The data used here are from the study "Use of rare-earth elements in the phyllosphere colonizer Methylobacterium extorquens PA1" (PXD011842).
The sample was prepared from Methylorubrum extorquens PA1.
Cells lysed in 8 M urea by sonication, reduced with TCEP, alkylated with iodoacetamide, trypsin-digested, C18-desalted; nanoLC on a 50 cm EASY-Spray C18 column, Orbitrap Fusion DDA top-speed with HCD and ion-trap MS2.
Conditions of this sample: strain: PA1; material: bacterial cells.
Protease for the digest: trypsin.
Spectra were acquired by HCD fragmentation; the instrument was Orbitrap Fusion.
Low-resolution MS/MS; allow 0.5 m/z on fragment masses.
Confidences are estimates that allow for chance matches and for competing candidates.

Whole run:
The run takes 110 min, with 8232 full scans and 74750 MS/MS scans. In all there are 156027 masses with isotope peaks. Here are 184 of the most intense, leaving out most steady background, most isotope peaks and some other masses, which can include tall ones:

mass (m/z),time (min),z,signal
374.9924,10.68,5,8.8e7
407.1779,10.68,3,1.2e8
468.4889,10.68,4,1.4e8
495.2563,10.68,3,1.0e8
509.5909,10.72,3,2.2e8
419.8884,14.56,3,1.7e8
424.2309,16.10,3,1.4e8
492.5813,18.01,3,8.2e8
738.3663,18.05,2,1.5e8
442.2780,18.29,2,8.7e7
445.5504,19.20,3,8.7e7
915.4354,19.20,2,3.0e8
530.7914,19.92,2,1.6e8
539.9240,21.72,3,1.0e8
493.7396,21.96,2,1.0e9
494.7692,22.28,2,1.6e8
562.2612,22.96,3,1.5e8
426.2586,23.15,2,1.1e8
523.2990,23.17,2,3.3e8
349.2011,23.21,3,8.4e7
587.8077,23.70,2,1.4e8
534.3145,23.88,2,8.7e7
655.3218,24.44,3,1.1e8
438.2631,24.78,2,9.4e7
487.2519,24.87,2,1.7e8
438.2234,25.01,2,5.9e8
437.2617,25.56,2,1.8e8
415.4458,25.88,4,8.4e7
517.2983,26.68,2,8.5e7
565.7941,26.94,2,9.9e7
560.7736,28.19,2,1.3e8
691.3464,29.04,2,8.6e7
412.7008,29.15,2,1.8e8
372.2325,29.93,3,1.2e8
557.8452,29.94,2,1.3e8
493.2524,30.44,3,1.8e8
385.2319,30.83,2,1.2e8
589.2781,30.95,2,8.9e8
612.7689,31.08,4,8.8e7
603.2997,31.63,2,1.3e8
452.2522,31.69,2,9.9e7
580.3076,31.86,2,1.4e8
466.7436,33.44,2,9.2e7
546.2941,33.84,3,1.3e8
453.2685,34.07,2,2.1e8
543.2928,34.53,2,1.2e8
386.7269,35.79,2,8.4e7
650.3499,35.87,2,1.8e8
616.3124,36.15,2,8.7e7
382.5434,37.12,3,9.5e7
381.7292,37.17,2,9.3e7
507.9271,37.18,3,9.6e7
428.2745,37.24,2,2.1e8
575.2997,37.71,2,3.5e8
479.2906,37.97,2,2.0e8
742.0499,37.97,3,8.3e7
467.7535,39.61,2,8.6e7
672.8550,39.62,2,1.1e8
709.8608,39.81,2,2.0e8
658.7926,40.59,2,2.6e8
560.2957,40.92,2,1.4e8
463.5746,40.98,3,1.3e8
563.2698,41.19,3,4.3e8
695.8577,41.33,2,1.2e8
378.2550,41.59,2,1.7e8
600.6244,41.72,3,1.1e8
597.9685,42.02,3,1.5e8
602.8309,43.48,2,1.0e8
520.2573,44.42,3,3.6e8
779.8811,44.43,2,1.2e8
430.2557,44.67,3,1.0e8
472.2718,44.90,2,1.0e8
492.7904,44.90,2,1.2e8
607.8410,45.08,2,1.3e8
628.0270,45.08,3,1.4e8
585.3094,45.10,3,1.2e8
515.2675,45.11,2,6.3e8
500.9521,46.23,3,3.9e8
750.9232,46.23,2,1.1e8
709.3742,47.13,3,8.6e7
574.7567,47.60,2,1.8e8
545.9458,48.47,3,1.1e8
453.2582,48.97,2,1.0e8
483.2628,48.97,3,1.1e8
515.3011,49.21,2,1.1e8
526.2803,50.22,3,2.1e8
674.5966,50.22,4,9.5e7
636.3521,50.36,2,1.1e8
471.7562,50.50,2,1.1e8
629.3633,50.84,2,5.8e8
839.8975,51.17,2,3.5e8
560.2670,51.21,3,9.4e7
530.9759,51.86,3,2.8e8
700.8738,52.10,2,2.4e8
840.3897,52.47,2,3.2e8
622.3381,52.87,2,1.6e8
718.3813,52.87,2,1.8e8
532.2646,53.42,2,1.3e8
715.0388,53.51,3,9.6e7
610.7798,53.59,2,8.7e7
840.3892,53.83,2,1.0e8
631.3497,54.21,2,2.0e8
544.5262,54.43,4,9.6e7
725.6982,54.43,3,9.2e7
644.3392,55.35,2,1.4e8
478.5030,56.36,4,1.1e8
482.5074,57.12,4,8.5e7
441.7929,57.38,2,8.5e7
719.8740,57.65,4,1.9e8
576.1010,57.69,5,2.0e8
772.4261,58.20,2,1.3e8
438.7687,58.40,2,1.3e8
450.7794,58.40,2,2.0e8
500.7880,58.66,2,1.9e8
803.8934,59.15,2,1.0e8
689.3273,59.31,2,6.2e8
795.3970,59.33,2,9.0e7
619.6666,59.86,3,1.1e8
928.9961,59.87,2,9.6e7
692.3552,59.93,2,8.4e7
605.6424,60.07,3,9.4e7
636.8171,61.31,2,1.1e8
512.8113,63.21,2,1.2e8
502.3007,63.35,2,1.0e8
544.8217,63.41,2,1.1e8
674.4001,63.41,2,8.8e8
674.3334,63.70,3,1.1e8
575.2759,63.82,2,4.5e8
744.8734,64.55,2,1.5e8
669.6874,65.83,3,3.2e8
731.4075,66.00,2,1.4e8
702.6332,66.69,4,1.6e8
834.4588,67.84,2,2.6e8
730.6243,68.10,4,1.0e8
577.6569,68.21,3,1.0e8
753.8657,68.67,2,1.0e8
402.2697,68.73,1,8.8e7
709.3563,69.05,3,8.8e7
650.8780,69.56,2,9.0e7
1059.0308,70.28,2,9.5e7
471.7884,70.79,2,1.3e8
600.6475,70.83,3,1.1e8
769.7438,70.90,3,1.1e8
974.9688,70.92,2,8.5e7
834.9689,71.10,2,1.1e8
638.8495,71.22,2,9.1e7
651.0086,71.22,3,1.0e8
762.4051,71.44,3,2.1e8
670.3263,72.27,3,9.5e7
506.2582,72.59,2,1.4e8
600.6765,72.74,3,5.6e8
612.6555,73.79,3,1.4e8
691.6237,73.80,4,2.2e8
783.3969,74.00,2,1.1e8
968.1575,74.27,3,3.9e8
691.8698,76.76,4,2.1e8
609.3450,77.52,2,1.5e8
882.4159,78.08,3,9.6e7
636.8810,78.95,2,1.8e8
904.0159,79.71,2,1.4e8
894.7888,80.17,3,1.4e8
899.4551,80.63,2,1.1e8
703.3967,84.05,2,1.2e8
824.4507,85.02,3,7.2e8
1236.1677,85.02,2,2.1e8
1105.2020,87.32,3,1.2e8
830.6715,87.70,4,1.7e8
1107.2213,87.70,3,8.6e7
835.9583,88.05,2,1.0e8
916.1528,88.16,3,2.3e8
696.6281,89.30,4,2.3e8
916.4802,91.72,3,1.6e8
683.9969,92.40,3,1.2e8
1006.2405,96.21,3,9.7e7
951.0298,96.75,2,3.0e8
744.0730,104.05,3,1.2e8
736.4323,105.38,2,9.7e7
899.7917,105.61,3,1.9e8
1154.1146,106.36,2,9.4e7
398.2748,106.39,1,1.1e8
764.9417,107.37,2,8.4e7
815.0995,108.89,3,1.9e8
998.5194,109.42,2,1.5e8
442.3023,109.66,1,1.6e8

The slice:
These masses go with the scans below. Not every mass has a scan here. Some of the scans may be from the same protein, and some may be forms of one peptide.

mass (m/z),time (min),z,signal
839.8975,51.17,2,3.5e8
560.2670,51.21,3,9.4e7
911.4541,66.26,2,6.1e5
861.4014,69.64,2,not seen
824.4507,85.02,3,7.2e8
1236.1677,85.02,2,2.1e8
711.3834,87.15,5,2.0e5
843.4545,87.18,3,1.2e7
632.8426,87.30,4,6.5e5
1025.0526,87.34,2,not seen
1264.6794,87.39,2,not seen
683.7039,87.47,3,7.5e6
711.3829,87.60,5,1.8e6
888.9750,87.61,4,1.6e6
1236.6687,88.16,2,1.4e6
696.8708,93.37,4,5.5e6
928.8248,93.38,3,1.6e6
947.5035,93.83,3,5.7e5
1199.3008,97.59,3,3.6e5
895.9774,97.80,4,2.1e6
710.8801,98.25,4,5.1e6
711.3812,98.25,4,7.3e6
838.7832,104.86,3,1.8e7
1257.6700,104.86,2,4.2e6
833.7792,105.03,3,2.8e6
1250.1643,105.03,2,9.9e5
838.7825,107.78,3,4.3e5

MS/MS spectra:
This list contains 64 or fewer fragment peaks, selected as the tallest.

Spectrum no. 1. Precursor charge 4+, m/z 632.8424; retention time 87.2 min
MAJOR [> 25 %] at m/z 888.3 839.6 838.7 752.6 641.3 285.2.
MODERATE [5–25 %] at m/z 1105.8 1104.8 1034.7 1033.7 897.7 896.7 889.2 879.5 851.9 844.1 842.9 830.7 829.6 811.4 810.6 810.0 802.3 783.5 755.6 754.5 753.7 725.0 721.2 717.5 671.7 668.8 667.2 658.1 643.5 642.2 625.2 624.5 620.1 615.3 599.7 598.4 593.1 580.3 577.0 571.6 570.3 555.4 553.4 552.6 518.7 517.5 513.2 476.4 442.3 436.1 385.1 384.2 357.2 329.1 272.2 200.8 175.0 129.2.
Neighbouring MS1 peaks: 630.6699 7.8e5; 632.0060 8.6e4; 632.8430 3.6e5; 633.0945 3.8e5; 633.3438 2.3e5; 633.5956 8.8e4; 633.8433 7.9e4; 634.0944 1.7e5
Fragment ions: 175.0 is y1 +R | 272.2 is y2 +P | 442.3 is y4 +IG | 555.4 is y5 +I | 783.5 is y7 +DL | 896.7 is y8 +I | 1033.7 is y9 +H | 517.5 is y9^2 | 1104.8 is y10 +A | 667.2 is y12^2 +EV | 752.6 is y14^2 +GN | 810.0 is y15^2 +D | 838.7 is y16^2 +G | 888.3 is y17^2 +V | 285.2 is b2 +[Carbamidomethyl]-VQ | 384.2 is b3 +V | 570.3 is b5 +GE | 641.3 is b6 +A | 754.5 is b7 +L | 829.6 is y16-H2O^2 | 129.2 is a1 | 385.1 is b3 iso1 | 642.2 is b6 iso1 | 755.6 is b7 iso1 | 897.7 is y8 iso1
Sequence: [Carbamidomethyl]-VQVGEALVGDGNEVAHIDLIIGPR
Estimated confidence: fair, 75%
Other candidates: none
Source protein: 5,6,7,8-tetrahydromethanopterin hydro-lyase (Mchl_2169, B7KXE2, Methylorubrum extorquens), if the peptide is right

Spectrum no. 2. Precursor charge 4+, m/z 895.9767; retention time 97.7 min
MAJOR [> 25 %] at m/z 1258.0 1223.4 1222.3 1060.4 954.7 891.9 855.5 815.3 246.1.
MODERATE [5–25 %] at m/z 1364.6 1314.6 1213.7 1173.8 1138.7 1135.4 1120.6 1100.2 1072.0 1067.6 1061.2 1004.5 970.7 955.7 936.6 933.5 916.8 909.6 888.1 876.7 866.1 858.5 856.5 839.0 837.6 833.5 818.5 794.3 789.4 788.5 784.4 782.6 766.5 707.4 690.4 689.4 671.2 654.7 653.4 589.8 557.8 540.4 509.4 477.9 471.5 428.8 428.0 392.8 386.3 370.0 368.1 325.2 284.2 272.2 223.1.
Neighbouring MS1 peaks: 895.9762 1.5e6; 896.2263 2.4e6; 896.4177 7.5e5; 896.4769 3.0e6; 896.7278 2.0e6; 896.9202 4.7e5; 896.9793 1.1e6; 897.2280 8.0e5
Fragment ions: 246.1 is y2 +AR | 689.4 is y6 | 788.5 is y7 +V | 916.8 is y8 +K | 589.8 is y10^2 +FN | 1060.4 is y18^2 | 707.4 is y18^3 | 1173.8 is y20^2 +NL | 1222.3 is y21^2 +P | 815.3 is y21^3 | 1258.0 is y22^2 +A | 839.0 is y22^3 | 1314.6 is y23^2 +I | 876.7 is y23^3 | 909.6 is y24^3 +V | 933.5 is y25^3 +A | 223.1 is b2 +[Formyl]-HG | 471.5 is b4 +FT | 784.4 is b7 +SLL | 392.8 is b7^2 | 855.5 is b8 +A | 954.7 is b9 +V | 477.9 is b9^2 | 1067.6 is b10 +I | 1138.7 is b11 +A | 540.4 is b5-H2O | 653.4 is b6-H2O | 766.5 is b7-H2O | 936.6 is b9-H2O | 1120.6 is y30^3 or b11-H2O | 891.9 is parent-H2O^4 | 789.4 is y7 iso1 | 856.5 is b8 iso1 | 955.7 is b9 iso1
Sequence: [Formyl]-HGFTSLLAVIAPNLPC[Carbamidomethyl]KPNTLMFNKVTINDAR
Estimated confidence: fair, 75%
Other candidates: none
Source protein: 5,6,7,8-tetrahydromethanopterin hydro-lyase (Mchl_2169, B7KXE2, Methylorubrum extorquens), if the peptide is right

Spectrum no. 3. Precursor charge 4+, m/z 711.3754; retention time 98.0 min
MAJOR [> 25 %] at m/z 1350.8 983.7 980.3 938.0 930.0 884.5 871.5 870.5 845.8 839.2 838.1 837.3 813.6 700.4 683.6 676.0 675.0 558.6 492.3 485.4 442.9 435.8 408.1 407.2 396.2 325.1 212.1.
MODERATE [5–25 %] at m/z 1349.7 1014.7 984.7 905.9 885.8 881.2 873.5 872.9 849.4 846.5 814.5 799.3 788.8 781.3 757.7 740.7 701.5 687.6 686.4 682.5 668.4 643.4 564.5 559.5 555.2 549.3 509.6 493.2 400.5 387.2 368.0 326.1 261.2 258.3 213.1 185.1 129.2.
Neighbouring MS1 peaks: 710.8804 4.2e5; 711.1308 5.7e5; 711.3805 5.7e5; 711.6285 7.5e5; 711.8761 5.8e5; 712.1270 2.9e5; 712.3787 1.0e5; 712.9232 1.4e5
Fragment ions: 261.2 is y2 +NK | 555.2 is y4 +M[Oxidation]F | 668.4 is y5 +L | 980.3 is y8 +PNT | 845.8 is y14^2 | 881.2 is y15^2 +A | 938.0 is y16^2 +I | 799.3 is b7 | 400.5 is b7^2 | 870.5 is b8 +A | 435.8 is b8^2 | 485.4 is b9^2 +V | 781.3 is b7-H2O | 871.5 is b8 iso1
Sequence: [Carbamyl]-HGFTSLLAVIAPNLPC[Carbamidomethyl]KPNTLM[Oxidation]FNK
Estimated confidence: tentative, 45%
Other candidates: none
Source protein: 5,6,7,8-tetrahydromethanopterin hydro-lyase (Mchl_2169, B7KXE2, Methylorubrum extorquens), if the peptide is right

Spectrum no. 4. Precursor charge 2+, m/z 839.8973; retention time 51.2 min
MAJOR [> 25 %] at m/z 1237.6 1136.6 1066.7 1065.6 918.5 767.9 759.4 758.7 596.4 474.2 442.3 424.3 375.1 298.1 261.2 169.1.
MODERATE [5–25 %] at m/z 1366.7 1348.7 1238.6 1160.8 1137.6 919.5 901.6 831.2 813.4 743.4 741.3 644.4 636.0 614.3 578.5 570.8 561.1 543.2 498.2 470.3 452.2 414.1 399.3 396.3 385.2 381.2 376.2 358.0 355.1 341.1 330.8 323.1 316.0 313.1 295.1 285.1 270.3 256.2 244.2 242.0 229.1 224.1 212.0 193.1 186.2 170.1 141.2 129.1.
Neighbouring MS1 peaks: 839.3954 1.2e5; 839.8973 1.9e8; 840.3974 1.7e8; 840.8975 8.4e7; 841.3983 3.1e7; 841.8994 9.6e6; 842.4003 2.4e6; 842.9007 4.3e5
Fragment ions: 261.2 is y2 +NK | 375.1 is y3 +N | 474.2 is y4 +V | 644.4 is y6 +GL | 918.5 is y8 +C[Carbamidomethyl]N | 1065.6 is y9 +F | 1136.6 is y10 +A | 1237.6 is y11 +T | 1366.7 is y12 +E | 767.9 is y14^2 +PA | 242.0 is b3 +GSP | 313.1 is b4 +A | 442.3 is b5 +E | 543.2 is b6 +T | 614.3 is b7 +A | 129.1 is y1-H2O | 244.2 is y2-NH3 | 741.3 is y7-NH3 | 1348.7 is y12-H2O | 224.1 is b3-H2O | 295.1 is b4-H2O | 424.3 is b5-H2O | 743.4 is b8-H2O | 285.1 is a4 | 414.1 is a5 | 831.2 is parent-H2O^2 | 376.2 is y3 iso1 | 919.5 is y8 iso1 | 1066.7 is y9 iso1 | 1137.6 is y10 iso1 | 1238.6 is y11 iso1
Sequence: GSPAETAFC[Carbamidomethyl]NGLVNNK
Estimated confidence: firm, 99%
Other candidates: none
Source protein: 5,6,7,8-tetrahydromethanopterin hydro-lyase (Mchl_2169, B7KXE2, Methylorubrum extorquens)

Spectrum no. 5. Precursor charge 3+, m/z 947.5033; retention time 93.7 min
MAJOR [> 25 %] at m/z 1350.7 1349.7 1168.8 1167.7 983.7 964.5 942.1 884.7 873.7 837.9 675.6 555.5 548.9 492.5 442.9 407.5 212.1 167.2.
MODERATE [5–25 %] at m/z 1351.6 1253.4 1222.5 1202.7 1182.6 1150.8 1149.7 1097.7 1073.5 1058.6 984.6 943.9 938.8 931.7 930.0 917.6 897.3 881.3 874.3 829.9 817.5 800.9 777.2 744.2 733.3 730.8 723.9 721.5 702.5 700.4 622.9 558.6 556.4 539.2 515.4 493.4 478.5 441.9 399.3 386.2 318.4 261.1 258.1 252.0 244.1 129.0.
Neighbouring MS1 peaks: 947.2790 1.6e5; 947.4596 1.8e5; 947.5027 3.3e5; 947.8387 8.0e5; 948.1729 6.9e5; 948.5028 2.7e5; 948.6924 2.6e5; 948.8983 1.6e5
Fragment ions: 261.1 is y2 +NK | 539.2 is y4 +MF | 964.5 is y8 | 1349.7 is y11 +PC[Carbamidomethyl]K | 675.6 is y11^2 | 837.9 is y14^2 +PNL | 252.0 is b2 +[Carbamidomethyl]-HG | 399.3 is b3 +F | 700.4 is b6 +TSL | 407.5 is b7^2 +L | 884.7 is b8 +A | 442.9 is b8^2 | 983.7 is b9 +V | 492.5 is b9^2 | 548.9 is b10^2 +I | 1167.7 is b11 +A | 730.8 is b20^3 | 1149.7 is b11-H2O | 167.2 is a1 | 930.0 is y16^2 or b17-H2O^2 | 984.6 is b9 iso1 | 1168.8 is b11 iso1 | 1350.7 is y11 iso1
Sequence: [Carbamidomethyl]-HGFTSLLAVIAPNLPC[Carbamidomethyl]KPNTLMFNK
Estimated confidence: tentative, 40%
Other candidates: none
Source protein: 5,6,7,8-tetrahydromethanopterin hydro-lyase (Mchl_2169, B7KXE2, Methylorubrum extorquens), if the peptide is right

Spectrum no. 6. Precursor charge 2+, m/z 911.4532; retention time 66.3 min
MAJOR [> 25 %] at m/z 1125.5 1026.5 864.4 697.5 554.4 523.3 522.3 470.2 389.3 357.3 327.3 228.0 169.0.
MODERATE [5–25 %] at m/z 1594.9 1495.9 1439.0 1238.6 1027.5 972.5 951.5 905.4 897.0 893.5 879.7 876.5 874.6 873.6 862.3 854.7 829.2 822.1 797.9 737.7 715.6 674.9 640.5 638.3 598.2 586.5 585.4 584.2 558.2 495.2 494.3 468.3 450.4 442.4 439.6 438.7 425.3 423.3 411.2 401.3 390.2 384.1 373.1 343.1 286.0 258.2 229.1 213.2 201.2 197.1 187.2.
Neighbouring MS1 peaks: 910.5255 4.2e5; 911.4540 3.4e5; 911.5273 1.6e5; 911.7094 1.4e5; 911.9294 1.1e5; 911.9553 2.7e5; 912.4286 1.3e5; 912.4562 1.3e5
Fragment ions: 554.4 is y5 | 1026.5 is y10 | 1125.5 is y11 +V | 1238.6 is y12 +L | 1495.9 is y15 +GEA | 1594.9 is y16 +V | 797.9 is y16^2 | 228.0 is b2 +VQ | 327.3 is b3 +V | 584.2 is b6 +GEA | 697.5 is b7 +L | 384.1 is y3 or b4 | 951.5 is b10-NH3 or y9-H2O | 1439.0 is b15 or y14 | 1027.5 is y10 iso1
Sequence: VQVGEALVGDGNEVAHID
Estimated confidence: firm, 99%
Other candidates: none
Source protein: 5,6,7,8-tetrahydromethanopterin hydro-lyase (Mchl_2169, B7KXE2, Methylorubrum extorquens)

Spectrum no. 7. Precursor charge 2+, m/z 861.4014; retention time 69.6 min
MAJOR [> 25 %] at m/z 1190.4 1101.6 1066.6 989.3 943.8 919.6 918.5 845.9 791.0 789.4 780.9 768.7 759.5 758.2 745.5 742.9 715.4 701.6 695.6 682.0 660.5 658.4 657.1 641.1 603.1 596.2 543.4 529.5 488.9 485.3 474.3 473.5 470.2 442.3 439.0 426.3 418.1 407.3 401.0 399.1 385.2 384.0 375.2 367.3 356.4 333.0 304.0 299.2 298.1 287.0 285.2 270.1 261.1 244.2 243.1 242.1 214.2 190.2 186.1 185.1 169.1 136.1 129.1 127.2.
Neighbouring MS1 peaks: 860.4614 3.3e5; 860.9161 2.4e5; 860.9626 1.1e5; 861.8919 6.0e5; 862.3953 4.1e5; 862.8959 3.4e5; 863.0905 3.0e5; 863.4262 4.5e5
Fragment ions: none made
Sequence: unidentified

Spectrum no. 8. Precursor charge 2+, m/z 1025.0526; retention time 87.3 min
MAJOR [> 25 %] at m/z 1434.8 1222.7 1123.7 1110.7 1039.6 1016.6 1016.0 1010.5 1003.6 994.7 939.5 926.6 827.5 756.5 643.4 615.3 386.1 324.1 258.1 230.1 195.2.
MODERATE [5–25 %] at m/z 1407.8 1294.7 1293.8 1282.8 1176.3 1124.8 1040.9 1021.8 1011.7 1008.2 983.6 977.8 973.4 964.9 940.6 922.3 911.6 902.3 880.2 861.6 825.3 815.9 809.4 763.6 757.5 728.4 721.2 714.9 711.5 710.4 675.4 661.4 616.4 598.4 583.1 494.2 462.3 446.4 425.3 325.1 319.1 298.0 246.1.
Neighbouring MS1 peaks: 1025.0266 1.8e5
Fragment ions: 230.1 is y2 +PN | 615.3 is y5 +PC[Carbamidomethyl]K | 728.4 is y6 +L | 939.5 is y8 +PN | 1010.5 is y9 +A | 1123.7 is y10 +I | 1222.7 is y11 +V | 1293.8 is y12 +A | 195.2 is b2 +HG | 643.4 is b6 | 756.5 is b7 +L | 827.5 is b8 +A | 926.6 is b9 +V | 1039.6 is b10 +I | 1110.7 is b11 +A | 661.4 is b13^2 +PN | 1434.8 is b14 +L | 598.4 is y5-NH3 | 710.4 is y6-H2O | 425.3 is b4-H2O | 809.4 is b8-H2O | 1016.0 is parent-H2O^2 | 616.4 is y5 iso1 | 757.5 is b7 iso1 | 940.6 is y8 iso1 | 1011.7 is y9 iso1 | 1124.8 is y10 iso1 | 1294.7 is y12 iso1
Sequence: HGFTSLLAVIAPNLPC[Carbamidomethyl]KPN
Estimated confidence: firm, 99%
Other candidates: none
Source protein: 5,6,7,8-tetrahydromethanopterin hydro-lyase (Mchl_2169, B7KXE2, Methylorubrum extorquens)

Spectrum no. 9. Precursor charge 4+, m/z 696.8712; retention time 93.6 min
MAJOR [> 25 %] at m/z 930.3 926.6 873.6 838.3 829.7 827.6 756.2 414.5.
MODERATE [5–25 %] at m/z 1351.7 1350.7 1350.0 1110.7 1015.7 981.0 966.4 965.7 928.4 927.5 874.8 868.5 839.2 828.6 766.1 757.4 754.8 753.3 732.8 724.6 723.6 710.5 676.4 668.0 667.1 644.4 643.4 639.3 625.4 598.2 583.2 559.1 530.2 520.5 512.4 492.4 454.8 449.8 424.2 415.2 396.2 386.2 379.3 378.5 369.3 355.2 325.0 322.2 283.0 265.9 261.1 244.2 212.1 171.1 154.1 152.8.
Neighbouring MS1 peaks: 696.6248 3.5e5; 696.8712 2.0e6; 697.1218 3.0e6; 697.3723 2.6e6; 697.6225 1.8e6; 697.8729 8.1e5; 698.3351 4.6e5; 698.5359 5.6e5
Against scan 8, the neutral mass is about 735.37 Da heavier. Recurring here: scan 8's b6, b8, b9 and b11. Shifted by that mass: that scan's y2 to 965.7 (y8 here), y5 to 1350.7 (y11 here).
Fragment ions: 261.1 is y2 +NK | 753.3 is y6 | 868.5 is y7 +N[Deamidated] | 965.7 is y8 +P | 1350.7 is y11 +PC[Carbamidomethyl]K | 732.8 is y12^2 +L | 838.3 is y14^2 +PN | 559.1 is y14^3 | 873.6 is y15^2 +A | 930.3 is y16^2 +I | 530.2 is b5 | 265.9 is b5^2 | 643.4 is b6 +L | 322.2 is b6^2 | 827.6 is b8 +LA | 414.5 is b8^2 | 926.6 is b9 +V | 520.5 is b10^2 +I | 1110.7 is b11 +A | 244.2 is y2-NH3 | 723.6 is y12-H2O^2 | 512.4 is b5-H2O | 625.4 is b6-H2O | 644.4 is b6 iso1 | 828.6 is b8 iso1 | 927.5 is b9 iso1 | 1351.7 is y11 iso1
Sequence: HGFTSLLAVIAPNLPC[Carbamidomethyl]KPN[Deamidated]TLMFNK
Estimated confidence: good, 90%
Other candidates: none
Source protein: 5,6,7,8-tetrahydromethanopterin hydro-lyase (Mchl_2169, B7KXE2, Methylorubrum extorquens)

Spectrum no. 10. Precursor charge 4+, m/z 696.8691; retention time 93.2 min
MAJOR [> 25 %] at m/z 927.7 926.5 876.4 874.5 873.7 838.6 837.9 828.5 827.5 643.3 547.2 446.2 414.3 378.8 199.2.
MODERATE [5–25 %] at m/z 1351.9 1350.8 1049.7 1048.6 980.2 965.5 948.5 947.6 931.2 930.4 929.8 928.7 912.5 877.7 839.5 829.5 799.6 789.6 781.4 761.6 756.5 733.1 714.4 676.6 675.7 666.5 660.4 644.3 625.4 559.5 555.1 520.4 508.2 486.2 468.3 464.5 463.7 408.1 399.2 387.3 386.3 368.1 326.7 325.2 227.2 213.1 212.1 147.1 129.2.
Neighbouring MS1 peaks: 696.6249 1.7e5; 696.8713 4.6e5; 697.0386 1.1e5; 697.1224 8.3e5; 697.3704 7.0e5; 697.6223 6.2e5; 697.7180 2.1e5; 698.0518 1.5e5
Same precursor as scan 9 and at about the same time. Shared peaks include that scan's b8^2, b9, b10^2, y8, y11, y14^2, y15^2 and y16^2.
Fragment ions: 147.1 is y1 +K | 408.1 is y3 +FN | 326.7 is y5^2 +LM | 965.5 is y8 +PN[Deamidated]T | 547.2 is y9^2 +K | 1350.8 is y11 +PC[Carbamidomethyl] | 789.6 is y13^2 +NL | 837.9 is y14^2 +P | 873.7 is y15^2 +A | 930.4 is y16^2 +I | 643.3 is b6 | 756.5 is b7 +L | 378.8 is b7^2 | 827.5 is b8 +A | 414.3 is b8^2 | 926.5 is b9 +V | 463.7 is b9^2 | 520.4 is b10^2 +I | 129.2 is y1-H2O | 947.6 is y8-H2O | 625.4 is b6-H2O | 644.3 is b6 iso1 | 828.5 is b8 iso1 | 1351.9 is y11 iso1
Sequence: HGFTSLLAVIAPNLPC[Carbamidomethyl]KPN[Deamidated]TLMFNK
Estimated confidence: fair, 80%
Other candidates: HGFTSLLAVIAPNLPC[Carbamidomethyl]KPNTLMFN[Deamidated]K (speculative, 5%)
Source protein: 5,6,7,8-tetrahydromethanopterin hydro-lyase (Mchl_2169, B7KXE2, Methylorubrum extorquens)

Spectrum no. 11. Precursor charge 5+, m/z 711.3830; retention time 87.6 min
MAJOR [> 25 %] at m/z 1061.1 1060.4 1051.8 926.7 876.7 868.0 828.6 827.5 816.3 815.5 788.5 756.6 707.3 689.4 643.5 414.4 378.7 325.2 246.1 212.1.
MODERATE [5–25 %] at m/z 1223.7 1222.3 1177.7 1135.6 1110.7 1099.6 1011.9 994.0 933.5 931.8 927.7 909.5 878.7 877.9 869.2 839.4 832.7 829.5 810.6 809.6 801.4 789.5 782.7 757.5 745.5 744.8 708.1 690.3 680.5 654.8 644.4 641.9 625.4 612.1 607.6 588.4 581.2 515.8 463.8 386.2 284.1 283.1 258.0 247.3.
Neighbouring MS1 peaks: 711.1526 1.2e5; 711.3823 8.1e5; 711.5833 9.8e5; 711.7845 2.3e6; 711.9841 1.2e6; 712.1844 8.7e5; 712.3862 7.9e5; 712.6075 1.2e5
Relative to scan 8, the neutral mass is about 1503.79 Da heavier. Shared peaks include scan 8's b6, b7, b8, b9 and b11.
Fragment ions: 246.1 is y2 +AR | 588.4 is y5 +IND | 689.4 is y6 +T | 788.5 is y7 +V | 515.8 is y9^2 +NK | 1177.7 is y10 +F | 931.8 is y16^2 | 1011.9 is y17^2 +C[Carbamidomethyl] | 1060.4 is y18^2 +P | 707.3 is y18^3 | 1222.3 is y21^2 +PNL | 815.5 is y21^3 | 876.7 is y23^3 +IA | 933.5 is y25^3 +AV | 643.5 is b6 | 756.6 is b7 +L | 378.7 is b7^2 | 827.5 is b8 +A | 414.4 is b8^2 | 926.7 is b9 +V | 463.8 is b9^2 | 1110.7 is b11 +IA | 607.6 is b17^3 | 625.4 is b6-H2O | 644.4 is b6 iso1 | 690.3 is y6 iso1 | 757.5 is b7 iso1 | 789.5 is y7 iso1 | 828.6 is b8 iso1 | 927.7 is b9 iso1
Sequence: HGFTSLLAVIAPNLPC[Carbamidomethyl]KPNTLMFNKVTINDAR
Estimated confidence: firm, 99%
Other candidates: none
Source protein: 5,6,7,8-tetrahydromethanopterin hydro-lyase (Mchl_2169, B7KXE2, Methylorubrum extorquens)

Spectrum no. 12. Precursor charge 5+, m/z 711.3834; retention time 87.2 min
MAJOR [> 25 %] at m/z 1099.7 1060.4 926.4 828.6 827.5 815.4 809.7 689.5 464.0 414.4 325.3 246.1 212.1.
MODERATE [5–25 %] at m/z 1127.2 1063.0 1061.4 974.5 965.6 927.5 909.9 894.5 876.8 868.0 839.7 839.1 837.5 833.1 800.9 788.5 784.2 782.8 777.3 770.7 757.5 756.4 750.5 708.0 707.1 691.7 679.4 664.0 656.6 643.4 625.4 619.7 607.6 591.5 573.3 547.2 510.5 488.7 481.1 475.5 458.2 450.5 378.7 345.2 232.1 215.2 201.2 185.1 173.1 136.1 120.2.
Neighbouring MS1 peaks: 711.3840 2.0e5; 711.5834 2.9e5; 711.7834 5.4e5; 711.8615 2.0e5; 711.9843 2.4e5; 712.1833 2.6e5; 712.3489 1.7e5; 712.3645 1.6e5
The same precursor as scan 11 and at about the same time. The peaks in common include that scan's b9^2, b17^3, y2, y6, y7, y18^2, y21^3 and y23^3.
Fragment ions: 246.1 is y2 +AR | 475.5 is y4 +ND | 689.5 is y6 +TI | 345.2 is y6^2 | 788.5 is y7 +V | 1060.4 is y18^2 | 815.4 is y21^3 +PNL | 839.1 is y22^3 +A | 876.8 is y23^3 +I | 643.4 is b6 | 756.4 is b7 +L | 378.7 is b7^2 | 827.5 is b8 +A | 414.4 is b8^2 | 926.4 is b9 +V | 464.0 is b9^2 | 607.6 is b17^3 | 458.2 is y4-NH3 | 625.4 is b6-H2O | 837.5 is b16-H2O^2 | 708.0 is parent-H2O^5 | 120.2 is imm F | 757.5 is b7 iso1 | 828.6 is b8 iso1 | 927.5 is b9 iso1
Sequence: HGFTSLLAVIAPNLPC[Carbamidomethyl]KPNTLMFNKVTINDAR
Estimated confidence: good, 90%
Other candidates: none
Source protein: 5,6,7,8-tetrahydromethanopterin hydro-lyase (Mchl_2169, B7KXE2, Methylorubrum extorquens)

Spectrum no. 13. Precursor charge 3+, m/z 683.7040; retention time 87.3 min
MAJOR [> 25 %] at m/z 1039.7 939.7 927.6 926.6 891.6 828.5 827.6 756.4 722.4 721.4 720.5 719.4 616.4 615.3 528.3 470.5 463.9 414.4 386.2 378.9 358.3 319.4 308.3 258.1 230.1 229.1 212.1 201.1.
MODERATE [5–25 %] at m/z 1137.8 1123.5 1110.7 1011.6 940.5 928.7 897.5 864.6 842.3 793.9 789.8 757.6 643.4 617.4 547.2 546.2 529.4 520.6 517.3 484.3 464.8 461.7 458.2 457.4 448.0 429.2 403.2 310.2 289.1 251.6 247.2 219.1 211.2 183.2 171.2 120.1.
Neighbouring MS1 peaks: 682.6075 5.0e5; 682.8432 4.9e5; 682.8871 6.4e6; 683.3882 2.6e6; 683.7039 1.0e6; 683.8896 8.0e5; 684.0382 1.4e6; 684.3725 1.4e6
The same neutral mass as scan 8, in a different charge state and at about the same time. Recurring here: that scan's b7, b8, b9, b10, b11, y5, y8 and y10.
Fragment ions: 358.3 is y3 +KPN | 615.3 is y5 +PC[Carbamidomethyl] | 308.3 is y5^2 | 842.3 is y7 +NL | 939.7 is y8 +P | 470.5 is y8^2 | 1123.5 is y10 +IA | 643.4 is b6 | 756.4 is b7 +L | 378.9 is b7^2 | 827.6 is b8 +A | 414.4 is b8^2 | 926.6 is b9 +V | 463.9 is b9^2 | 1039.7 is b10 +I | 520.6 is b10^2 | 1110.7 is b11 +A | 120.1 is imm F | 616.4 is y5 iso1 | 757.6 is b7 iso1 | 828.5 is b8 iso1 | 940.5 is y8 iso1
Sequence: HGFTSLLAVIAPNLPC[Carbamidomethyl]KPN
Estimated confidence: firm, 99%
Other candidates: none
Source protein: 5,6,7,8-tetrahydromethanopterin hydro-lyase (Mchl_2169, B7KXE2, Methylorubrum extorquens)

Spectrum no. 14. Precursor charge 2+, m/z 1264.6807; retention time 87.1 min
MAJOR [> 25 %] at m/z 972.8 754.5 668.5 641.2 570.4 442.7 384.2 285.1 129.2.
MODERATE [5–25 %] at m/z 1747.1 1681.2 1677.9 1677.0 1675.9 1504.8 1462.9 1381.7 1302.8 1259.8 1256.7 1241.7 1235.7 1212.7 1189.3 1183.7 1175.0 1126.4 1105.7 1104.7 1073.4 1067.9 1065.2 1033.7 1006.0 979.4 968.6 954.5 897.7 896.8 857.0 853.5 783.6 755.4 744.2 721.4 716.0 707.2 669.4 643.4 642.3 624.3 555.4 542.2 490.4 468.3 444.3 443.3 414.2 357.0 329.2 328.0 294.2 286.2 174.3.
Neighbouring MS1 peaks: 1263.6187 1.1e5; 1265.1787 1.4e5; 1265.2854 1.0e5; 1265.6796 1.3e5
Fragment ions: 329.2 is y3 +GPR | 555.4 is y5 +II | 668.5 is y6 +L | 783.6 is y7 +D | 896.8 is y8 +I | 1033.7 is y9 +H | 1104.7 is y10 +A | 1675.9 is y16 | 1073.4 is y21^2 | 285.1 is b2 +[Carbamidomethyl]-VQ | 384.2 is b3 +V | 570.4 is b5 +GE | 641.2 is b6 +A | 754.5 is b7 +L | 853.5 is b8 +V | 624.3 is b6-NH3 | 129.2 is a1 | 542.2 is a5 | 642.3 is b6 iso1 | 669.4 is y6 iso1 | 1677.0 is y16 iso1
Sequence: [Carbamidomethyl]-VQVGEALVGDGNEVAHIDLIIGPR
Estimated confidence: fair, 75%
Other candidates: none
Source protein: 5,6,7,8-tetrahydromethanopterin hydro-lyase (Mchl_2169, B7KXE2, Methylorubrum extorquens), if the peptide is right

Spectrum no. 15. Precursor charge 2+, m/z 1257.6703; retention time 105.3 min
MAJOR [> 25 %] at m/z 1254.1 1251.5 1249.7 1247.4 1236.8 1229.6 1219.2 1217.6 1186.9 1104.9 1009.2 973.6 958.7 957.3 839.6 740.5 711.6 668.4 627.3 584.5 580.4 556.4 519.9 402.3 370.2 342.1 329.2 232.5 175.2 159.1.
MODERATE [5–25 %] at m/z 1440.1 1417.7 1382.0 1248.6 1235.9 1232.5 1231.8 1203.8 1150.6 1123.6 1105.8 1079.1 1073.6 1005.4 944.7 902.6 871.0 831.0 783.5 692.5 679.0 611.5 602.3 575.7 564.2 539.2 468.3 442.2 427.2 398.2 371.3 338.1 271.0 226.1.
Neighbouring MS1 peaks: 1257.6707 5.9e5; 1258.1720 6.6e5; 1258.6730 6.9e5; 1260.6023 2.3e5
Fragment ions: 175.2 is y1 +R | 329.2 is y3 +GP | 442.2 is y4 +I | 668.4 is y6 +LI | 783.5 is y7 +D | 1104.9 is y10 +AHI | 1203.8 is y11 +V | 944.7 is y18^2 | 1186.9 is y23^2 | 271.0 is b2 +[Carbamyl]-VQ | 370.2 is b3 +V | 427.2 is b4 +G | 556.4 is b5 +E | 627.3 is b6 +A | 740.5 is b7 +L | 839.6 is b8 +V | 539.2 is b5-NH3 | 342.1 is a3 | 371.3 is b3 iso1 | 1105.8 is y10 iso1
Sequence: [Carbamyl]-VQVGEALVGDGNEVAHIDLIIGPR
Estimated confidence: good, 90%
Other candidates: none
Source protein: 5,6,7,8-tetrahydromethanopterin hydro-lyase (Mchl_2169, B7KXE2, Methylorubrum extorquens)

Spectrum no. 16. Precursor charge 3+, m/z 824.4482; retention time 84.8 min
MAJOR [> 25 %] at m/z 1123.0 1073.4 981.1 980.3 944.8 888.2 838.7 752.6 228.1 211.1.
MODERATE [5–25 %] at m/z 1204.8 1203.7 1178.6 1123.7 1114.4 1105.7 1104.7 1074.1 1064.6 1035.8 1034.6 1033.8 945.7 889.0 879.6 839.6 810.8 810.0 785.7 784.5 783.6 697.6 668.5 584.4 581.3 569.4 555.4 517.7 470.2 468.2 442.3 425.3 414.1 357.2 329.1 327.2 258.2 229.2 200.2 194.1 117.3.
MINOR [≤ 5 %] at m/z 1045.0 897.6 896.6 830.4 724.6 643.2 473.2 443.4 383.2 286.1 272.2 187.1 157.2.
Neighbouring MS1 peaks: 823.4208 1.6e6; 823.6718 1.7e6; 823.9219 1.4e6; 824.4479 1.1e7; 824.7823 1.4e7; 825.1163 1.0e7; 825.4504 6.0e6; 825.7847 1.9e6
Against scan 15, this peptide measures about 43.00 Da lighter. The peaks in common include that scan's y3, y4, y6, y7, y10, y11 and y18^2. Shifted by that mass: that scan's b2 to 228.1, b3 to 327.2, b6 to 584.4, b7 to 697.6.
Fragment ions: 272.2 is y2 +PR | 329.1 is y3 +G | 442.3 is y4 +I | 555.4 is y5 +I | 668.5 is y6 +L | 783.6 is y7 +D | 896.6 is y8 +I | 1033.8 is y9 +H | 517.7 is y9^2 | 1104.7 is y10 +A | 1203.7 is y11 +V | 752.6 is y14^2 +GNE | 810.0 is y15^2 +D | 838.7 is y16^2 +G | 888.2 is y17^2 +V | 944.8 is y18^2 +L | 980.3 is y19^2 +A | 1073.4 is y21^2 +GE | 1123.0 is y22^2 +V | 228.1 is b2 +VQ | 327.2 is b3 +V | 584.4 is b6 +GEA | 697.6 is b7 +L | 157.2 is y1-H2O | 425.3 is y4-NH3 | 211.1 is b2-NH3 | 200.2 is a2 | 784.5 is y7 iso1 | 1204.8 is y11 iso1
Sequence: VQVGEALVGDGNEVAHIDLIIGPR
Estimated confidence: firm, 99%
Other candidates: none
Source protein: 5,6,7,8-tetrahydromethanopterin hydro-lyase (Mchl_2169, B7KXE2, Methylorubrum extorquens)

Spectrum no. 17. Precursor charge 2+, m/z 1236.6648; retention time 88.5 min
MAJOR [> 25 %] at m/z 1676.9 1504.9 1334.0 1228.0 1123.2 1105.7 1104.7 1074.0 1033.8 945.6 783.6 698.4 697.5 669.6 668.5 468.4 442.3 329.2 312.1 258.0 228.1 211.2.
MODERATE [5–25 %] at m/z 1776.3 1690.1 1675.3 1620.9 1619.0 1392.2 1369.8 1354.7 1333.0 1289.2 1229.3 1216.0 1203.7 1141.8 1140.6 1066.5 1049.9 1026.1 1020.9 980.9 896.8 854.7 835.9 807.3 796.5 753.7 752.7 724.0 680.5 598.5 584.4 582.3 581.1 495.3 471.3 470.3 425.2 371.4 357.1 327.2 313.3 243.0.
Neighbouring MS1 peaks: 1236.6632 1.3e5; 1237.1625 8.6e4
Relative to scan 16, this peptide measures about 0.99 Da heavier. The peaks in common include that scan's y4, y6, y7, y8, y9, y10, y11 and y22^2.
Fragment ions: 329.2 is y3 +GPR | 442.3 is y4 +I | 668.5 is y6 +LI | 783.6 is y7 +D | 896.8 is y8 +I | 1033.8 is y9 +H | 1104.7 is y10 +A | 1203.7 is y11 +V | 1333.0 is y12 +E | 1504.9 is y14 +GN[Deamidated] | 1676.9 is y16 +GD | 980.9 is y19^2 +ALV | 1074.0 is y21^2 +GE | 1123.2 is y22^2 +V | 228.1 is b2 +VQ | 327.2 is b3 +V | 584.4 is b6 +GEA | 697.5 is b7 +L | 796.5 is b8 +V | 1140.6 is b12 | 1690.1 is b17 | 211.2 is b2-NH3 | 495.3 is b5-H2O | 680.5 is b7-NH3 | 1228.0 is parent-H2O^2 | 1105.7 is y10 iso1
Sequence: VQVGEALVGDGN[Deamidated]EVAHIDLIIGPR
Estimated confidence: firm, 98%
Other candidates: none
Source protein: 5,6,7,8-tetrahydromethanopterin hydro-lyase (Mchl_2169, B7KXE2, Methylorubrum extorquens)

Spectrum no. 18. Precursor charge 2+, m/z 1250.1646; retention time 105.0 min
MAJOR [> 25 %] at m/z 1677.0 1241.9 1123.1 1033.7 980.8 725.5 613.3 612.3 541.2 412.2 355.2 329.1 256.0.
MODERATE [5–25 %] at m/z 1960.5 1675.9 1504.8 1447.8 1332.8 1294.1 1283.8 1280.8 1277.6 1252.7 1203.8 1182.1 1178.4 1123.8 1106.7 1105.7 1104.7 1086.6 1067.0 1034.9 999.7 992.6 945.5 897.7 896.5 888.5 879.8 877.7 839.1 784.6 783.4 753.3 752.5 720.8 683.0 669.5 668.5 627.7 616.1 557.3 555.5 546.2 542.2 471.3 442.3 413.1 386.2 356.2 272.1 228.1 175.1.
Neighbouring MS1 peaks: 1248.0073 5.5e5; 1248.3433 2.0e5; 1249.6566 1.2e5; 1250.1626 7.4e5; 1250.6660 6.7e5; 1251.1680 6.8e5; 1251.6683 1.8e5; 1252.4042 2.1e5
Against scan 16, this peptide measures about 27.99 Da heavier. Shared peaks include scan 16's y6, y7, y8, y9, y10, y11, y14^2 and y22^2. Shifted by that mass: that scan's b2 to 256.0, b3 to 355.2, b6 to 612.3, b7 to 725.5.
Fragment ions: 175.1 is y1 +R | 272.1 is y2 +P | 329.1 is y3 +G | 442.3 is y4 +I | 555.5 is y5 +I | 668.5 is y6 +L | 783.4 is y7 +D | 896.5 is y8 +I | 1033.7 is y9 +H | 1104.7 is y10 +A | 1203.8 is y11 +V | 1332.8 is y12 +E | 752.5 is y14^2 +GN | 1675.9 is y16 +GD | 1123.1 is y22^2 | 256.0 is b2 +[Formyl]-VQ | 355.2 is b3 +V | 412.2 is b4 +G | 541.2 is b5 +E | 612.3 is b6 +A | 725.5 is b7 +L | 1086.6 is y10-H2O | 228.1 is a2 | 356.2 is b3 iso1 | 542.2 is b5 iso1 | 613.3 is b6 iso1 | 784.6 is y7 iso1 | 1034.9 is y9 iso1 | 1105.7 is y10 iso1
Sequence: [Formyl]-VQVGEALVGDGNEVAHIDLIIGPR
Estimated confidence: good, 90%
Other candidates: none
Source protein: 5,6,7,8-tetrahydromethanopterin hydro-lyase (Mchl_2169, B7KXE2, Methylorubrum extorquens)

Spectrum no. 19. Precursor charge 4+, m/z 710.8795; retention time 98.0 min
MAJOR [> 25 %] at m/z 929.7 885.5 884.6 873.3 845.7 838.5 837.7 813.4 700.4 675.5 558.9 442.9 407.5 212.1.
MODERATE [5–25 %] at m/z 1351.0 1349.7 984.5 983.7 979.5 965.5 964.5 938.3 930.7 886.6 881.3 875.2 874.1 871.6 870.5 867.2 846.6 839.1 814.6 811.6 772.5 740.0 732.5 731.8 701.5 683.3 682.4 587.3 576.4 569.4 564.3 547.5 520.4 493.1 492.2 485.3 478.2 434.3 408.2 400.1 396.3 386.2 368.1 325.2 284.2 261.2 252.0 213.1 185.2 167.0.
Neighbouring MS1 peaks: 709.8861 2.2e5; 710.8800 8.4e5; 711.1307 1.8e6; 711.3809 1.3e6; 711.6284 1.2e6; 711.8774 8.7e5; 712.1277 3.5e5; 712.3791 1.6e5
Against scan 9, this peptide measures about 56.03 Da heavier. The peaks in common include that scan's y2, y14^3 and y15^2. Shifted by that mass, divided by the ion's charge: scan 9's b8^2 to 442.9.
Fragment ions: 261.2 is y2 +NK | 408.2 is y3 +F | 434.3 is y7^2 | 964.5 is y8 +P | 1349.7 is y11 +PC[Carbamidomethyl]K | 675.5 is y11^2 | 731.8 is y12^2 +L | 837.7 is y14^2 +PN | 558.9 is y14^3 | 873.3 is y15^2 +A | 929.7 is y16^2 +I | 252.0 is b2 +[Carbamidomethyl]-HG | 587.3 is b5 +FTS | 700.4 is b6 +L | 813.4 is b7 +L | 407.5 is b7^2 | 884.6 is b8 +A | 442.9 is b8^2 | 983.7 is b9 +V | 576.4 is y15-H2O^3 | 569.4 is b5-H2O | 682.4 is b6-H2O | 701.5 is b6 iso1
Sequence: [Carbamidomethyl]-HGFTSLLAVIAPNLPC[Carbamidomethyl]KPNTLMFNK
Estimated confidence: fair, 65%
Other candidates: none
Source protein: 5,6,7,8-tetrahydromethanopterin hydro-lyase (Mchl_2169, B7KXE2, Methylorubrum extorquens), if the peptide is right

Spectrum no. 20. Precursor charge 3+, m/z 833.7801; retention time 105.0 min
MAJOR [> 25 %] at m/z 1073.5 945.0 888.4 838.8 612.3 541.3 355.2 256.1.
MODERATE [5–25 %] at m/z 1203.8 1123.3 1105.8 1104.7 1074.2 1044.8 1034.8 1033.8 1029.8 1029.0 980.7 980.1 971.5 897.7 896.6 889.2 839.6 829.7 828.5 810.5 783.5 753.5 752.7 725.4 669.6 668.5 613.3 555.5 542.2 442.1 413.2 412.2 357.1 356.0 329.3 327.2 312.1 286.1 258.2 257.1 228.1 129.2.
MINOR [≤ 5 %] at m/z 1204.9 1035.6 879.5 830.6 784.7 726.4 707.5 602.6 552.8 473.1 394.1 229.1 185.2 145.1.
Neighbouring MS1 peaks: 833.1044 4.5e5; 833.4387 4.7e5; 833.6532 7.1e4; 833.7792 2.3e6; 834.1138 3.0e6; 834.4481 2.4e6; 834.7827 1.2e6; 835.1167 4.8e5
The same neutral mass as scan 18, at another charge and at about the same time. The peaks in common include that scan's y5, y6, y7, y8, y9, y10, y11 and y14^2.
Fragment ions: 329.3 is y3 +GPR | 442.1 is y4 +I | 555.5 is y5 +I | 668.5 is y6 +L | 783.5 is y7 +D | 896.6 is y8 +I | 1033.8 is y9 +H | 1104.7 is y10 +A | 552.8 is y10^2 | 1203.8 is y11 +V | 602.6 is y11^2 | 752.7 is y14^2 +GNE | 838.8 is y16^2 +GD | 888.4 is y17^2 +V | 945.0 is y18^2 +L | 980.1 is y19^2 +A | 1044.8 is y20^2 +E | 1073.5 is y21^2 +G | 256.1 is b2 +[Formyl]-VQ | 355.2 is b3 +V | 412.2 is b4 +G | 541.3 is b5 +E | 612.3 is b6 +A | 725.4 is b7 +L | 1029.8 is b20^2 | 312.1 is y3-NH3 | 829.7 is y16-H2O^2 | 707.5 is b7-H2O | 228.1 is a2 | 327.2 is a3 | 356.0 is b3 iso1 | 413.2 is b4 iso1 | 542.2 is b5 iso1 | 613.3 is b6 iso1 | 669.6 is y6 iso1 | 726.4 is b7 iso1 | 784.7 is y7 iso1 | 897.7 is y8 iso1 | 1034.8 is y9 iso1 | 1105.8 is y10 iso1 | 1204.9 is y11 iso1
Sequence: [Formyl]-VQVGEALVGDGNEVAHIDLIIGPR
Estimated confidence: good, 90%
Other candidates: none
Source protein: 5,6,7,8-tetrahydromethanopterin hydro-lyase (Mchl_2169, B7KXE2, Methylorubrum extorquens)

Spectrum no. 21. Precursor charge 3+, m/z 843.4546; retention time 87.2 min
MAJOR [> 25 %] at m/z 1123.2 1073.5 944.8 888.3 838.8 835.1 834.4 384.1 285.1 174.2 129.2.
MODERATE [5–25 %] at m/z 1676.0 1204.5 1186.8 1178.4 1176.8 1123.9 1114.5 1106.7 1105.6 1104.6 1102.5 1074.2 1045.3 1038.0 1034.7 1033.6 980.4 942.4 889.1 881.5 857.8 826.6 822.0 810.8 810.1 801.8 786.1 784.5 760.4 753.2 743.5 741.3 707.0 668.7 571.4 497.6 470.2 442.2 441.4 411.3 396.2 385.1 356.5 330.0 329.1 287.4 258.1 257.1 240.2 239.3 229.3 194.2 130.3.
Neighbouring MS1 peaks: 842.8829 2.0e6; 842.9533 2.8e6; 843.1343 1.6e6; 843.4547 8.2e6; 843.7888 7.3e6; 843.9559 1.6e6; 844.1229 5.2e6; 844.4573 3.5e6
Compared with scan 16, this peptide measures about 57.02 Da heavier. Shared peaks include that scan's y9, y10, y15^2, y16^2, y17^2, y18^2, y19^2 and y21^2. Shifted by that mass: scan 16's b2 to 285.1, b3 to 384.1.
Fragment ions: 329.1 is y3 +GPR | 442.2 is y4 +I | 1033.6 is y9 | 1104.6 is y10 +A | 810.1 is y15^2 | 1676.0 is y16 +G | 838.8 is y16^2 | 888.3 is y17^2 +V | 944.8 is y18^2 +L | 980.4 is y19^2 +A | 1073.5 is y21^2 +GE | 285.1 is b2 +[Carbamidomethyl]-VQ | 384.1 is b3 +V | 441.4 is b4 +G | 743.5 is y14-H2O^2 | 129.2 is a1 | 257.1 is a2 | 385.1 is b3 iso1 | 1034.7 is y9 iso1 | 1105.6 is y10 iso1
Sequence: [Carbamidomethyl]-VQVGEALVGDGNEVAHIDLIIGPR
Estimated confidence: fair, 70%
Other candidates: none
Source protein: 5,6,7,8-tetrahydromethanopterin hydro-lyase (Mchl_2169, B7KXE2, Methylorubrum extorquens), if the peptide is right

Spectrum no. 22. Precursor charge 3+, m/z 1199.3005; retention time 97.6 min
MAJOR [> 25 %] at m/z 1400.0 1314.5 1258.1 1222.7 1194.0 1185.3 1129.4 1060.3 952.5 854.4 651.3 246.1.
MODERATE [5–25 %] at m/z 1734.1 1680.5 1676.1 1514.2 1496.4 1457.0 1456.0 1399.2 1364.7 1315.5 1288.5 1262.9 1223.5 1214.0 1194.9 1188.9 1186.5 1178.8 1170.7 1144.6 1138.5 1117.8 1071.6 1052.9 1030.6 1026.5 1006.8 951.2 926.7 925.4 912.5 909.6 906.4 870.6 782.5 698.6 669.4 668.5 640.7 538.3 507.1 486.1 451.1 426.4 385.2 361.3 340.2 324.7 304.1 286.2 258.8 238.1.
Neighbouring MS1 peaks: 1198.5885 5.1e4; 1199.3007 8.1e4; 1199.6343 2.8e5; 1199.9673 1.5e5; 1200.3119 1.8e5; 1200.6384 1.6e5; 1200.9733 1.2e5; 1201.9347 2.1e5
Fragment ions: 246.1 is y2 +AR | 361.3 is y3 +D | 1030.6 is y9 | 1734.1 is y15 | 1060.3 is y18^2 +PC[Carbamidomethyl]K | 1258.1 is y22^2 | 1314.5 is y23^2 +I | 909.6 is y24^3 +V | 1399.2 is y25^2 +A | 1456.0 is y26^2 +L | 1071.6 is y29^3 +TSL | 238.1 is b2 +[Carbamyl]-HG | 385.2 is b3 +F | 486.1 is b4 +T | 1364.7 is b13 | 1144.6 is b21^2 | 1676.1 is b30^2 | 1117.8 is b30^3 | 870.6 is b8 or y23-H2O^3
Sequence: [Carbamyl]-HGFTSLLAVIAPNLPC[Carbamidomethyl]KPNTLMFNKVTINDAR
Estimated confidence: speculative, 35%
Other candidates: none
Source protein: 5,6,7,8-tetrahydromethanopterin hydro-lyase (Mchl_2169, B7KXE2, Methylorubrum extorquens), if the peptide is right

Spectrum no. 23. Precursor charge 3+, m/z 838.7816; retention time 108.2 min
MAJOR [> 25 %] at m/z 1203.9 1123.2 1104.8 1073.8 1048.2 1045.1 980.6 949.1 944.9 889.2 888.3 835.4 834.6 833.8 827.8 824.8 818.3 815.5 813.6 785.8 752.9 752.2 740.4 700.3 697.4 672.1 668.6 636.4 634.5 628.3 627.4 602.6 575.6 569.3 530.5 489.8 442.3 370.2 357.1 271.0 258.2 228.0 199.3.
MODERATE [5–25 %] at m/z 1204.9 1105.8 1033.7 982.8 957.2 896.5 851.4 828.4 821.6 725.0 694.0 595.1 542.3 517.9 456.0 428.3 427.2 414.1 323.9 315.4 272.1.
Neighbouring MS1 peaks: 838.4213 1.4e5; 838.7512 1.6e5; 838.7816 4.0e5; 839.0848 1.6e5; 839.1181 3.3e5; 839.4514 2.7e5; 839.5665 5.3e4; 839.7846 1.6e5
Same neutral mass as scan 15, at another charge, but 3 min later. The peaks in common include that scan's b4, b6, b7, y4, y6, y10, y11 and y18^2.
Fragment ions: 442.3 is y4 | 668.6 is y6 +LI | 1033.7 is y9 +HID | 1104.8 is y10 +A | 1203.9 is y11 +V | 602.6 is y11^2 | 752.2 is y14^2 +GNE | 888.3 is y17^2 +VGD | 944.9 is y18^2 +L | 271.0 is b2 +[Carbamyl]-VQ | 370.2 is b3 +V | 427.2 is b4 +G | 627.4 is b6 +EA | 740.4 is b7 +L | 821.6 is b8-H2O | 896.5 is b9 or y8 | 1105.8 is y10 iso1 | 1204.9 is y11 iso1
Sequence: [Carbamyl]-VQVGEALVGDGNEVAHIDLIIGPR
Estimated confidence: good, 90%
Other candidates: none
Source protein: 5,6,7,8-tetrahydromethanopterin hydro-lyase (Mchl_2169, B7KXE2, Methylorubrum extorquens)

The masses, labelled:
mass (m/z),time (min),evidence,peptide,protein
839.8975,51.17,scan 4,GSPAETAFC[Carbamidomethyl]NGLVNNK,"5,6,7,8-tetrahydromethanopterin hydro-lyase (B7KXE2)"
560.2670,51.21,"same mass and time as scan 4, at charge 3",GSPAETAFC[Carbamidomethyl]NGLVNNK,"5,6,7,8-tetrahydromethanopterin hydro-lyase (B7KXE2)"
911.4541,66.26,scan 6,VQVGEALVGDGNEVAHID,"5,6,7,8-tetrahydromethanopterin hydro-lyase (B7KXE2)"
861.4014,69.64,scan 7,unassigned,-
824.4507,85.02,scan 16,VQVGEALVGDGNEVAHIDLIIGPR,"5,6,7,8-tetrahydromethanopterin hydro-lyase (B7KXE2)"
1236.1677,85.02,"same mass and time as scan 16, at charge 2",VQVGEALVGDGNEVAHIDLIIGPR,"5,6,7,8-tetrahydromethanopterin hydro-lyase (B7KXE2)"
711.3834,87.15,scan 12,HGFTSLLAVIAPNLPC[Carbamidomethyl]KPNTLMFNKVTINDAR,"5,6,7,8-tetrahydromethanopterin hydro-lyase (B7KXE2)"
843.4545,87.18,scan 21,[Carbamidomethyl]-VQVGEALVGDGNEVAHIDLIIGPR (uncertain),"5,6,7,8-tetrahydromethanopterin hydro-lyase (B7KXE2), if the peptide is right"
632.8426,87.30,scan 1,[Carbamidomethyl]-VQVGEALVGDGNEVAHIDLIIGPR (uncertain),"5,6,7,8-tetrahydromethanopterin hydro-lyase (B7KXE2), if the peptide is right"
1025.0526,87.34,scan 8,HGFTSLLAVIAPNLPC[Carbamidomethyl]KPN,"5,6,7,8-tetrahydromethanopterin hydro-lyase (B7KXE2)"
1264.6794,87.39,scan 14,[Carbamidomethyl]-VQVGEALVGDGNEVAHIDLIIGPR (uncertain),"5,6,7,8-tetrahydromethanopterin hydro-lyase (B7KXE2), if the peptide is right"
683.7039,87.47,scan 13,HGFTSLLAVIAPNLPC[Carbamidomethyl]KPN,"5,6,7,8-tetrahydromethanopterin hydro-lyase (B7KXE2)"
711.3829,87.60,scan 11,HGFTSLLAVIAPNLPC[Carbamidomethyl]KPNTLMFNKVTINDAR,"5,6,7,8-tetrahydromethanopterin hydro-lyase (B7KXE2)"
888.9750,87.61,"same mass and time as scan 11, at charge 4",HGFTSLLAVIAPNLPC[Carbamidomethyl]KPNTLMFNKVTINDAR,"5,6,7,8-tetrahydromethanopterin hydro-lyase (B7KXE2)"
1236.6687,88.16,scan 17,VQVGEALVGDGN[Deamidated]EVAHIDLIIGPR,"5,6,7,8-tetrahydromethanopterin hydro-lyase (B7KXE2)"
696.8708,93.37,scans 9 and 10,HGFTSLLAVIAPNLPC[Carbamidomethyl]KPN[Deamidated]TLMFNK,"5,6,7,8-tetrahydromethanopterin hydro-lyase (B7KXE2)"
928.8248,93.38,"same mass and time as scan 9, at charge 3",HGFTSLLAVIAPNLPC[Carbamidomethyl]KPN[Deamidated]TLMFNK,"5,6,7,8-tetrahydromethanopterin hydro-lyase (B7KXE2)"
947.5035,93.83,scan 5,[Carbamidomethyl]-HGFTSLLAVIAPNLPC[Carbamidomethyl]KPNTLMFNK (only a guess),"5,6,7,8-tetrahydromethanopterin hydro-lyase (B7KXE2), if the peptide is right"
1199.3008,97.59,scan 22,[Carbamyl]-HGFTSLLAVIAPNLPC[Carbamidomethyl]KPNTLMFNKVTINDAR (only a guess),"5,6,7,8-tetrahydromethanopterin hydro-lyase (B7KXE2), if the peptide is right"
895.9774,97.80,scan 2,[Formyl]-HGFTSLLAVIAPNLPC[Carbamidomethyl]KPNTLMFNKVTINDAR (uncertain),"5,6,7,8-tetrahydromethanopterin hydro-lyase (B7KXE2), if the peptide is right"
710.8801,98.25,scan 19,[Carbamidomethyl]-HGFTSLLAVIAPNLPC[Carbamidomethyl]KPNTLMFNK (uncertain),"5,6,7,8-tetrahydromethanopterin hydro-lyase (B7KXE2), if the peptide is right"
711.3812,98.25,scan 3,[Carbamyl]-HGFTSLLAVIAPNLPC[Carbamidomethyl]KPNTLM[Oxidation]FNK (only a guess),"5,6,7,8-tetrahydromethanopterin hydro-lyase (B7KXE2), if the peptide is right"
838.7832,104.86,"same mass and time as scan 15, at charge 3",[Carbamyl]-VQVGEALVGDGNEVAHIDLIIGPR,"5,6,7,8-tetrahydromethanopterin hydro-lyase (B7KXE2)"
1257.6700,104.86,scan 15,[Carbamyl]-VQVGEALVGDGNEVAHIDLIIGPR,"5,6,7,8-tetrahydromethanopterin hydro-lyase (B7KXE2)"
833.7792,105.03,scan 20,[Formyl]-VQVGEALVGDGNEVAHIDLIIGPR,"5,6,7,8-tetrahydromethanopterin hydro-lyase (B7KXE2)"
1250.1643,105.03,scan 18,[Formyl]-VQVGEALVGDGNEVAHIDLIIGPR,"5,6,7,8-tetrahydromethanopterin hydro-lyase (B7KXE2)"
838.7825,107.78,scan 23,[Carbamyl]-VQVGEALVGDGNEVAHIDLIIGPR,"5,6,7,8-tetrahydromethanopterin hydro-lyase (B7KXE2)"

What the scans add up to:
- Scans 4, 6, 8, 9, 10, 11, 12, 13, 15, 16, 17, 18, 20 and 23: 6 peptides of 5,6,7,8-tetrahydromethanopterin hydro-lyase (Mchl_2169, B7KXE2, Methylorubrum extorquens). These scans cover residues 7-78 of its 170 residues. Scans 1, 2, 3, 5, 14, 19, 21 and 22 may belong here too.